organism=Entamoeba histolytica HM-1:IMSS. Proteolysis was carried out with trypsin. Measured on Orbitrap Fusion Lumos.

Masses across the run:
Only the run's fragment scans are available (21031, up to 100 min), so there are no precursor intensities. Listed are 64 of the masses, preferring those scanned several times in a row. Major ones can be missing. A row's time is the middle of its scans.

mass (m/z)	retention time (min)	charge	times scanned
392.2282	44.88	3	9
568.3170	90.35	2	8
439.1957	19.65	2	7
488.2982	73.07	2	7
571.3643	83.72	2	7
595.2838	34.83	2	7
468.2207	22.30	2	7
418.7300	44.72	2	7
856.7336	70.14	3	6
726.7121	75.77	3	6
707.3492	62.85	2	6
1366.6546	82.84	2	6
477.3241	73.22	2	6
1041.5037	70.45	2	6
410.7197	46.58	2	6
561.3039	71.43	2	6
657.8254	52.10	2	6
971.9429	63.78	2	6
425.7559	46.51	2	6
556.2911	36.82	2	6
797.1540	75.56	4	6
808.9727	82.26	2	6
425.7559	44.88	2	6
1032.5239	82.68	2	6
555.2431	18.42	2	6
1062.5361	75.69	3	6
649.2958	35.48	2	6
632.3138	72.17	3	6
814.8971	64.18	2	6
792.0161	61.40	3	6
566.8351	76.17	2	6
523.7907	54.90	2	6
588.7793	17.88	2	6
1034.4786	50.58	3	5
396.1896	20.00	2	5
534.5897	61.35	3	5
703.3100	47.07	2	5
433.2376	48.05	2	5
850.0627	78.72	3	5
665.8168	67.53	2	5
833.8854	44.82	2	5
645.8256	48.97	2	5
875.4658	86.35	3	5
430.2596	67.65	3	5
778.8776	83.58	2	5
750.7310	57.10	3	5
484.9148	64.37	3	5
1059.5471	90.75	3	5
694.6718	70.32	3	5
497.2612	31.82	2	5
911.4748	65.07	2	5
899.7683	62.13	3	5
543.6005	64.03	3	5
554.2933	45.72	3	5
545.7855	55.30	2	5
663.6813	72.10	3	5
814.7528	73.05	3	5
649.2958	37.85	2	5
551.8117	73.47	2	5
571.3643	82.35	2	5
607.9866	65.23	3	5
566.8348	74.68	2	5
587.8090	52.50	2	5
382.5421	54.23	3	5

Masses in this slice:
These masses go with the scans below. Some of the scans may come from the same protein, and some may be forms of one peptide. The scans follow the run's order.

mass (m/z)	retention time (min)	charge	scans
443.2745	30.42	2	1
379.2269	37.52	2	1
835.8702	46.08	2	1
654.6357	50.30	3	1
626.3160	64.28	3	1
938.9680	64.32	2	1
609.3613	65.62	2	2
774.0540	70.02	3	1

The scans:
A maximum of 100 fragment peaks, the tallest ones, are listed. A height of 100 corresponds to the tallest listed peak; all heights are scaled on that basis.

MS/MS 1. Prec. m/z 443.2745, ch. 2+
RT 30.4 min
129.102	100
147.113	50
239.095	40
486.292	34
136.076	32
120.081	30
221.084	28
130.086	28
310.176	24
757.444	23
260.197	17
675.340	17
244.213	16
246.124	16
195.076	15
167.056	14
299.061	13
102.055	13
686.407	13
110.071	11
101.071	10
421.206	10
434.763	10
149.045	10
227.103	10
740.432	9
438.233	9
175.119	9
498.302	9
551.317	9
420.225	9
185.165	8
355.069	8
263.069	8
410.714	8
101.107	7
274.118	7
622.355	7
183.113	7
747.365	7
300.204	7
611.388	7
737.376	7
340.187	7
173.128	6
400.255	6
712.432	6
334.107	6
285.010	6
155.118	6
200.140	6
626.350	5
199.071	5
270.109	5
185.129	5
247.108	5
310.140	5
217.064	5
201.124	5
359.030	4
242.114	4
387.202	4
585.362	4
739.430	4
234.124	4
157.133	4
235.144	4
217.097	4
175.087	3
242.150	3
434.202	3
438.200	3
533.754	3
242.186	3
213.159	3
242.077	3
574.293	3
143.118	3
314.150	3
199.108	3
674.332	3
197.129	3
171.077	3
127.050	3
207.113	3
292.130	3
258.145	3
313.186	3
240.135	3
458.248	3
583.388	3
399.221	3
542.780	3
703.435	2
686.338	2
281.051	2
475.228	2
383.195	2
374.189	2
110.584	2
Peak labels: 101.11 a1; 102.06 immonium E; 129.10 y1-H2O; 130.09 y1-NH3; 147.11 y1; 183.11 b2-NH3; 200.14 b2; 242.19 y2-H2O; 260.20 y2; 340.19 internal PEL; 400.26 b4; 434.76 p-NH3++; 486.29 y4; 585.36 y5; 626.35 b6; 686.41 y6; 739.43 b7; 757.44 y7
Candidates, best first:
1. KATVPELK, probability 99%
Source protein: Alcohol dehydrogenase, putative (EHI_166490, C4M7F5)
Probably co-isolated: M(+15.99)DAIQYK/2 at m/z 442.71, with 263.07 b2; 310.18 y2; 334.11 b3; 438.23 y3; 551.32 y4; 622.36 y5

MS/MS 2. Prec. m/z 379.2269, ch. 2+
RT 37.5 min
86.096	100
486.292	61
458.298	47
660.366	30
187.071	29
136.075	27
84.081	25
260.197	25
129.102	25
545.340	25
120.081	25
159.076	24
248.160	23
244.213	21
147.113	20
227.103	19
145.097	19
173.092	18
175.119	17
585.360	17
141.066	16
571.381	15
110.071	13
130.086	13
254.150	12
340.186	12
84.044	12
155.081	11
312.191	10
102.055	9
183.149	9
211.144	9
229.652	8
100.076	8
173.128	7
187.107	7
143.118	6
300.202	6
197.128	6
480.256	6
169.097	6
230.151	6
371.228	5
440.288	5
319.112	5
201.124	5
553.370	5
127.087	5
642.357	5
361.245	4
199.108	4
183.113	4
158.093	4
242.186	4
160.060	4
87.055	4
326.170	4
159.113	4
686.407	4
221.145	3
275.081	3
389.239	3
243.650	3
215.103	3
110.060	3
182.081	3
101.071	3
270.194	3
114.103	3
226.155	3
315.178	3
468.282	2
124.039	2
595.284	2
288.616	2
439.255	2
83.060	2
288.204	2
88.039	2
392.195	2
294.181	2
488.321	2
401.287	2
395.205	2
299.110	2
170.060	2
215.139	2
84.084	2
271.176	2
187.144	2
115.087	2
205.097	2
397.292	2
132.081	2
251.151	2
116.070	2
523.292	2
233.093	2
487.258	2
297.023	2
Compared with scan 1, this peptide measures about 128.10 Da lighter. The peaks in common include scan 1's y1, y2, y4, y5 and y6.
Peak labels: 84.04 immonium E-H2O; 84.08 immonium K-NH3; 86.10 immonium L/I; 102.06 immonium E; 129.10 y1-H2O; 130.09 y1-NH3; 145.10 a2; 147.11 y1; 155.08 b2-H2O; 173.09 b2; 242.19 y2-H2O; 243.65 y4++; 254.15 b3-H2O; 260.20 y2; 326.17 internal VPE; 340.19 internal PEL; 371.23 y3-H2O; 389.24 y3; 439.26 internal VPEL; 468.28 y4-H2O; 486.29 y4; 585.36 y5; 686.41 y6
Candidates, best first:
1. ATVPELK, probability 95%
Source protein: Alcohol dehydrogenase, putative (EHI_166490, C4M7F5)

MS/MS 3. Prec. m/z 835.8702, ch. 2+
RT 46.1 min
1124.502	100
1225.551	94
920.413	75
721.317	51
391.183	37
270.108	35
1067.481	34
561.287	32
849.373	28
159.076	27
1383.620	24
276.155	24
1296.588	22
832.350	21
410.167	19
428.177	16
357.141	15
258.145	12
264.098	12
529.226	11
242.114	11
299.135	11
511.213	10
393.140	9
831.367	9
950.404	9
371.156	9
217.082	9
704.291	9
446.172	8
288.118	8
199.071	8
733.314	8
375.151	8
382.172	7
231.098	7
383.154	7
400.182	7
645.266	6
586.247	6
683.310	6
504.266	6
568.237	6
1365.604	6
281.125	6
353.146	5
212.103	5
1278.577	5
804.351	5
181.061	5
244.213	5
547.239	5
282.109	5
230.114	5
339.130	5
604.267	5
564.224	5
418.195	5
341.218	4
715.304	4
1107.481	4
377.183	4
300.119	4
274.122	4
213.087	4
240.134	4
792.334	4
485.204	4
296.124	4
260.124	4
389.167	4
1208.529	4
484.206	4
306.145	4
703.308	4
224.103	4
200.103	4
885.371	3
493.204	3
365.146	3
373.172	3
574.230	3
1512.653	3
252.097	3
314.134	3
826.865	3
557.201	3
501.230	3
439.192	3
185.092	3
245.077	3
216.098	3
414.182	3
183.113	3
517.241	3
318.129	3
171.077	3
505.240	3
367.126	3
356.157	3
Peak labels: 159.08 b2; 199.07 internal ES-H2O; 200.10 internal AQ; 212.10 internal ATG-H2O; 213.09 internal TE-H2O; 217.08 internal ES; 230.11 internal ATG; 231.10 internal TE; 245.08 internal DE; 258.15 y2-H2O; 260.12 a3; 270.11 b3-H2O; 276.16 y2; 288.12 b3; 300.12 internal TES-H2O; 306.15 internal TGF; 318.13 internal TES; 357.14 b4-H2O; 373.17 y3-H2O; 375.15 b4; 377.18 internal ATGF; 389.17 internal TESA; 391.18 y3; 428.18 b5-H2O; 446.17 internal C(+57.02)GID; 504.27 y4; 529.23 b6-H2O; 547.24 b6; 561.29 y5; 586.25 b7-H2O; 683.31 y13-H2O++; 703.31 y6-H2O; 704.29 y6-NH3; 721.32 y6; 733.31 b8-H2O; 804.35 b9-H2O; 826.87 p-H2O++; 831.37 y7-H2O; 832.35 y7-NH3; 849.37 y7; 920.41 y8; 1067.48 y9; 1107.48 y10-NH3; 1124.50 y10; 1208.53 y11-NH3; 1225.55 y11; 1278.58 y12-H2O; 1296.59 y12; 1365.60 y13-H2O; 1383.62 y13; 1512.65 y14
Candidates, best first:
1. GTESATGFAQC(+57.02)GIDEK, probability 99%
Source protein: Alcohol dehydrogenase, putative (EHI_166490, C4M7F5)

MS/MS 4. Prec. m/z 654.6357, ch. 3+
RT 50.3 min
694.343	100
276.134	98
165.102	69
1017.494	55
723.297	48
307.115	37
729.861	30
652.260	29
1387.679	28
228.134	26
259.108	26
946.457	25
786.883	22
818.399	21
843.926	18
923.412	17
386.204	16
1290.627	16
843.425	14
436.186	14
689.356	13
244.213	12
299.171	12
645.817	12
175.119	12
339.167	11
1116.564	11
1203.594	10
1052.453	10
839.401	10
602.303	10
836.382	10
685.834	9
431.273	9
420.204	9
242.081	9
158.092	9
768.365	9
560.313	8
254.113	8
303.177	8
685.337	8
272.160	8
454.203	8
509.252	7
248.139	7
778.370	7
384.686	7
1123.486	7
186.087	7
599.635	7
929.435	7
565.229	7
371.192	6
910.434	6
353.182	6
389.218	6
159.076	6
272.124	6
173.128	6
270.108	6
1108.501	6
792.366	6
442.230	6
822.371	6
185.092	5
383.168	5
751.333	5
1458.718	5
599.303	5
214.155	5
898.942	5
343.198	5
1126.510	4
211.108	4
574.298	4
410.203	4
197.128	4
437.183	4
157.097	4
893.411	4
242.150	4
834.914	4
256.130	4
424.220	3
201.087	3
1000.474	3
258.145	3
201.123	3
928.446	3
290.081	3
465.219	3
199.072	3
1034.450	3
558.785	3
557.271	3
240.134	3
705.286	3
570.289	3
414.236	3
Peak labels: 159.08 b2; 258.15 y2-H2O; 272.16 b3; 386.20 b4; 436.19 y3; 565.23 y4; 652.26 y5; 705.29 y6-H2O; 723.30 y6; 751.33 b8-NH3; 768.37 b8; 822.37 b9-NH3; 836.38 y7; 839.40 b9; 893.41 b10-NH3; 910.43 b10; 923.41 y8; 1034.45 y9-H2O; 1052.45 y9; 1108.50 b12-H2O; 1123.49 y10; 1126.51 b12
Candidates, best first:
1. TGLNPGNNAAESLASEC(+57.02)EK, probability 99%
Source protein: Alcohol dehydrogenase, putative (EHI_166490, C4M7F5)
Probably co-isolated: FQINAPSSVAQEEEKQR/3 at m/z 654.33, with 175.12 y1; 276.13 b2; 303.18 y2; 389.22 b3; 431.27 y3; 560.31 y4; 574.30 b5; 689.36 y5; 818.40 y6; 946.46 y7; 1017.49 y8; 1116.56 y9; 1203.59 y10; 1290.63 y11; 1387.68 y12; 1458.72 y13

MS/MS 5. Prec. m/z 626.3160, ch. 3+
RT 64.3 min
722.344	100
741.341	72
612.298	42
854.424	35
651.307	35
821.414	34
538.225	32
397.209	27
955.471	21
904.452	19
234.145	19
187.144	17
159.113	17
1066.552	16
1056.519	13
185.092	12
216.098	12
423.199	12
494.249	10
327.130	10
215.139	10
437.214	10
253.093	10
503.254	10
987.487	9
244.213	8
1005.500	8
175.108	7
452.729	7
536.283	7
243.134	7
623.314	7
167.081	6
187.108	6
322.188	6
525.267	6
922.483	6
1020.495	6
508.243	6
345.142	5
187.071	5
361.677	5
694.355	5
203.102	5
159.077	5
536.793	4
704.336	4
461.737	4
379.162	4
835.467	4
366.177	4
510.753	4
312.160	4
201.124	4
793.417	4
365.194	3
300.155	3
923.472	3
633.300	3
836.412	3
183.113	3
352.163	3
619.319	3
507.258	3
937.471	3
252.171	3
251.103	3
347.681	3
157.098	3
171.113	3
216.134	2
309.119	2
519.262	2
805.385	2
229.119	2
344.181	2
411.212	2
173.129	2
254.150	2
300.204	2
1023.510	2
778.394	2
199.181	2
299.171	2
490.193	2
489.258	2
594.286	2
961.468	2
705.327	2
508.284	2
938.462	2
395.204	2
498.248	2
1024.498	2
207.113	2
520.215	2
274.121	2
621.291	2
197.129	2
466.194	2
Peak labels: 159.08 a2; 171.11 internal AV; 173.13 internal VT-CO; 175.11 internal TT-CO; 183.11 internal VT-H2O; 185.09 internal TT-H2O; 187.07 b2; 187.14 internal TL-CO; 197.13 internal TL-H2O; 201.12 internal VT; 203.10 internal TT; 215.14 internal TL; 216.10 internal SQ; 216.13 y2-H2O; 229.12 internal DI; 234.15 y2; 243.13 internal LE; 251.10 internal YS; 253.09 internal HD; 300.16 internal DIA; 327.13 internal ESQ-H2O; 344.18 internal TLE; 345.14 internal ESQ; 352.16 internal VHD; 361.68 b7++; 366.18 internal HDI; 379.16 internal SQY; 395.20 a4; 397.21 y3; 411.21 b8++; 423.20 b4; 437.21 internal HDIA; 452.73 b9-H2O++; 461.74 b9++; 466.19 internal SQYS; 503.25 b10-H2O++; 507.26 y4-H2O; 508.24 y4-NH3; 520.22 b5-H2O; 525.27 y4; 538.23 b5; 594.29 y5-H2O; 612.30 y5; 623.31 a6; 633.30 b6-H2O; 651.31 b6; 694.36 a7; 704.34 b7-H2O; 722.34 b7; 741.34 y6; 793.42 a8; 821.41 b8; 836.41 y7-H2O; 854.42 y7; 904.45 b9-H2O; 955.47 y8; 1005.50 b10-H2O; 1023.51 b10; 1056.52 y9
Candidates, best first:
1. DAVHDIAVTTLESQYSK, probability 99%
Source protein: Alcohol dehydrogenase, putative (EHI_166490, C4M7F5)

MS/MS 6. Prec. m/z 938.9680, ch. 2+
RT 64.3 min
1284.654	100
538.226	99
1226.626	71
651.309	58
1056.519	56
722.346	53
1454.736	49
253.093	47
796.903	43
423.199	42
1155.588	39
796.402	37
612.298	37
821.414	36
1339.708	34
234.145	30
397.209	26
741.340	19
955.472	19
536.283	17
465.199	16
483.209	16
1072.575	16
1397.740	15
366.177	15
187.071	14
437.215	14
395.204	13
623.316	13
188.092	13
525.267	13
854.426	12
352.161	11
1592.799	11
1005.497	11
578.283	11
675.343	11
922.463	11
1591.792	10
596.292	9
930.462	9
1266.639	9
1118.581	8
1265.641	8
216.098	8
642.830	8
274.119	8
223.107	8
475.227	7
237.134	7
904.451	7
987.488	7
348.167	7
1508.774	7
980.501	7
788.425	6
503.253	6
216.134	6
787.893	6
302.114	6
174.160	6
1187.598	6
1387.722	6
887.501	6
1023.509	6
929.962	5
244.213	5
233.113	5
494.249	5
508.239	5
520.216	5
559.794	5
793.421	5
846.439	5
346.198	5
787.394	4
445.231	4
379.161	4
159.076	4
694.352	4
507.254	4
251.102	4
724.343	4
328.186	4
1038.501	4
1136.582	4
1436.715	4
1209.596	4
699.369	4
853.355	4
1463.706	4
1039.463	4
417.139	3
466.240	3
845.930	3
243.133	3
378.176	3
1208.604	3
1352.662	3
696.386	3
The same neutral mass as scan 5, in a different charge state and at about the same time. Recurring here: that scan's y2, y3, y4, y5, y6, y7, y8 and y9.
Peak labels: 159.08 a2; 187.07 b2; 216.10 internal SQ; 216.13 y2-H2O; 223.11 internal YS-CO; 234.15 y2; 237.13 internal VH; 243.13 internal LE; 251.10 internal YS; 253.09 internal HD; 352.16 internal VHD; 366.18 internal HDI; 379.16 internal SQY; 395.20 a4; 397.21 y3; 423.20 b4; 437.22 internal HDIA; 445.23 internal TTLE; 503.25 b10-H2O++; 507.25 y4-H2O; 508.24 y4-NH3; 520.22 b5-H2O; 525.27 y4; 538.23 b5; 559.79 b11-H2O++; 612.30 y5; 623.32 a6; 651.31 b6; 694.35 a7; 722.35 b7; 741.34 y6; 787.39 y14-H2O++; 787.89 y14-NH3++; 793.42 a8; 796.40 y14++; 796.90 y14++ iso1; 821.41 b8; 845.93 y15++; 854.43 y7; 904.45 b9-H2O; 922.46 b9; 929.96 p-H2O++; 930.46 p-NH3++; 955.47 y8; 1005.50 b10-H2O; 1023.51 b10; 1038.50 y9-H2O; 1056.52 y9; 1118.58 b11-H2O; 1155.59 y10; 1208.60 y11-H2O; 1209.60 y11-NH3; 1226.63 y11; 1265.64 b12; 1266.64 b12 iso1; 1339.71 y12; 1352.66 b13; 1436.72 y13-H2O; 1454.74 y13; 1463.71 b14-NH3; 1591.79 y14; 1592.80 y14 iso1
Candidates, best first:
1. DAVHDIAVTTLESQYSK, probability 99%
Source protein: Alcohol dehydrogenase, putative (EHI_166490, C4M7F5)

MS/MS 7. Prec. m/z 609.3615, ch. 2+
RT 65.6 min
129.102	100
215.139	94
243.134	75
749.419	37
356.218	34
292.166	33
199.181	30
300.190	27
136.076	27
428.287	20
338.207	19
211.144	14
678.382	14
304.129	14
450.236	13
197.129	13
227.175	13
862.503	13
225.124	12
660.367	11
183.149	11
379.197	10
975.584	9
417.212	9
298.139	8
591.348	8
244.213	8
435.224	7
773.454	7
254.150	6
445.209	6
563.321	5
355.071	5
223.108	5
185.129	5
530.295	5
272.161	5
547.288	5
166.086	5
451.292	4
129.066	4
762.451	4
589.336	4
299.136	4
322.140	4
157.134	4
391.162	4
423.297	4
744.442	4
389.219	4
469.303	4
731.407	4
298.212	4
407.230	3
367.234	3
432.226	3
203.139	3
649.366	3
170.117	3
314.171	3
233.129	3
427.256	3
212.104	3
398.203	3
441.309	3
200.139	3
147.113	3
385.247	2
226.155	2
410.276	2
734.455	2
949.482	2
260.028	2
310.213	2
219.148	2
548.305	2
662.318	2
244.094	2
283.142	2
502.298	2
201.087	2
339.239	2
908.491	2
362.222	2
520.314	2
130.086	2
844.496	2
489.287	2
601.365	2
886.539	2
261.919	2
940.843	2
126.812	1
Peak labels: 136.08 immonium Y; 183.15 internal PI-CO; 185.13 y2-H2O; 199.18 internal IL-CO; 203.14 y2; 211.14 internal PI; 215.14 a2; 225.12 b2-H2O; 226.16 internal KP; 227.18 internal IL; 243.13 b2; 254.15 internal IAS-H2O; 272.16 internal IAS; 292.17 internal YK; 298.21 internal LIA; 300.19 y3; 304.13 internal ASY-H2O; 322.14 internal ASY; 338.21 b3-H2O; 339.24 internal KPI; 356.22 b3; 379.20 internal SYK; 385.25 internal LIAS; 389.22 internal YKP; 410.28 y4-H2O; 428.29 y4; 435.22 internal IASY; 441.31 a4; 450.24 internal ASYK; 451.29 b4-H2O; 469.30 b4; 591.35 y5; 660.37 y6-H2O; 678.38 y6; 731.41 y7-H2O; 749.42 y7; 844.50 y8-H2O; 862.50 y8; 975.58 y9
Candidates, best first:
1. EILIASYKPIA, probability 99%
Source protein: Alcohol dehydrogenase, putative (EHI_166490, C4M7F5)

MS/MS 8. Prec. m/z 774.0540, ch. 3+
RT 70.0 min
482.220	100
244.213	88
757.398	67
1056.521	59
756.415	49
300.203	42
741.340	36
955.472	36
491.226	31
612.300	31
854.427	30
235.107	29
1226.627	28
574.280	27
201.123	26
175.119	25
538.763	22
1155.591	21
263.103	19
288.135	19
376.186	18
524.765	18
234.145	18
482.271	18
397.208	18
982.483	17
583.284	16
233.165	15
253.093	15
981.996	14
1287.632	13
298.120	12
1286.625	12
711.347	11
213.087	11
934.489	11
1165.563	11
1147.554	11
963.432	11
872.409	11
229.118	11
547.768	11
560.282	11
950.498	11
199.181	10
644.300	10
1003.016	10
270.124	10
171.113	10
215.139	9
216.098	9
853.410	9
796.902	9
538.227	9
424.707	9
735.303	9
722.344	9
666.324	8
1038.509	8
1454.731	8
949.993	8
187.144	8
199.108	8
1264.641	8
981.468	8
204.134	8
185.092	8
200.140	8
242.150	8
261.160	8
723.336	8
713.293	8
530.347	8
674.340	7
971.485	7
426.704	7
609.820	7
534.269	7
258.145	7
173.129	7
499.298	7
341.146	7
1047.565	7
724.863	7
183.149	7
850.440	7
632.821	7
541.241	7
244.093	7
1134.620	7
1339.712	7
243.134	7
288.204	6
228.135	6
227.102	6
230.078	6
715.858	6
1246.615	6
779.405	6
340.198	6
Relative to scan 5, the neutral mass is about 443.21 Da heavier. Recurring here: scan 5's y2, y3, y5, y6, y7, y8 and y9. Moved by the same mass, divided by the ion's charge: scan 5's b7 to 1165.56 (b10 here), b7++ to 583.28 (b10++ here), b8 to 1264.64 (b11 here), b8++ to 632.82 (b11++ here).
Peak labels: 171.11 internal AV; 173.13 internal VT-CO; 187.14 internal TL-CO; 199.11 y3++; 201.12 internal VT; 215.14 internal TL; 216.10 internal SQ; 229.12 internal DI; 234.15 y2; 243.13 internal LE; 253.09 internal HD; 288.14 a2; 298.12 b2-H2O; 397.21 y3; 424.71 b7-H2O++; 482.22 b8-H2O++; 491.23 b8++; 538.76 b9-H2O++; 541.24 b4-H2O; 547.77 b9++; 574.28 b10-H2O++; 583.28 b10++; 612.30 y5; 632.82 b11++; 674.34 b12-H2O++; 711.35 b6-H2O; 723.34 y6-H2O; 724.86 b13-H2O++; 741.34 y6; 854.43 y7; 955.47 y8; 963.43 b8-H2O; 1003.02 y18++; 1038.51 y9-H2O; 1056.52 y9; 1147.55 b10-H2O; 1155.59 y10; 1165.56 b10; 1226.63 y11; 1246.62 b11-H2O; 1264.64 b11; 1339.71 y12; 1454.73 y13
Candidates, best first:
1. EWKDAVHDIAVTTLESQYSK, probability 99%
Source protein: Alcohol dehydrogenase, putative (EHI_166490, C4M7F5)

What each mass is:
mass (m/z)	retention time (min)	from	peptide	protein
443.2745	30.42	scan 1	KATVPELK	Alcohol dehydrogenase, putative (C4M7F5)
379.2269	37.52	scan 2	ATVPELK	Alcohol dehydrogenase, putative (C4M7F5)
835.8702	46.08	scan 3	GTESATGFAQC(+57.02)GIDEK	Alcohol dehydrogenase, putative (C4M7F5)
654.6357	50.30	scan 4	TGLNPGNNAAESLASEC(+57.02)EK	Alcohol dehydrogenase, putative (C4M7F5)
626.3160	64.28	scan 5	DAVHDIAVTTLESQYSK	Alcohol dehydrogenase, putative (C4M7F5)
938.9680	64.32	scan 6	DAVHDIAVTTLESQYSK	Alcohol dehydrogenase, putative (C4M7F5)
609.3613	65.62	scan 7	EILIASYKPIA	Alcohol dehydrogenase, putative (C4M7F5)
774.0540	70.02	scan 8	EWKDAVHDIAVTTLESQYSK	Alcohol dehydrogenase, putative (C4M7F5)

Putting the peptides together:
- Scans 1, 2, 3, 4, 5, 6, 7 and 8: 7 peptides of Alcohol dehydrogenase, putative (EHI_166490, C4M7F5). These scans cover residues 339-357, 361-396 and 401-419 of its 419 residues.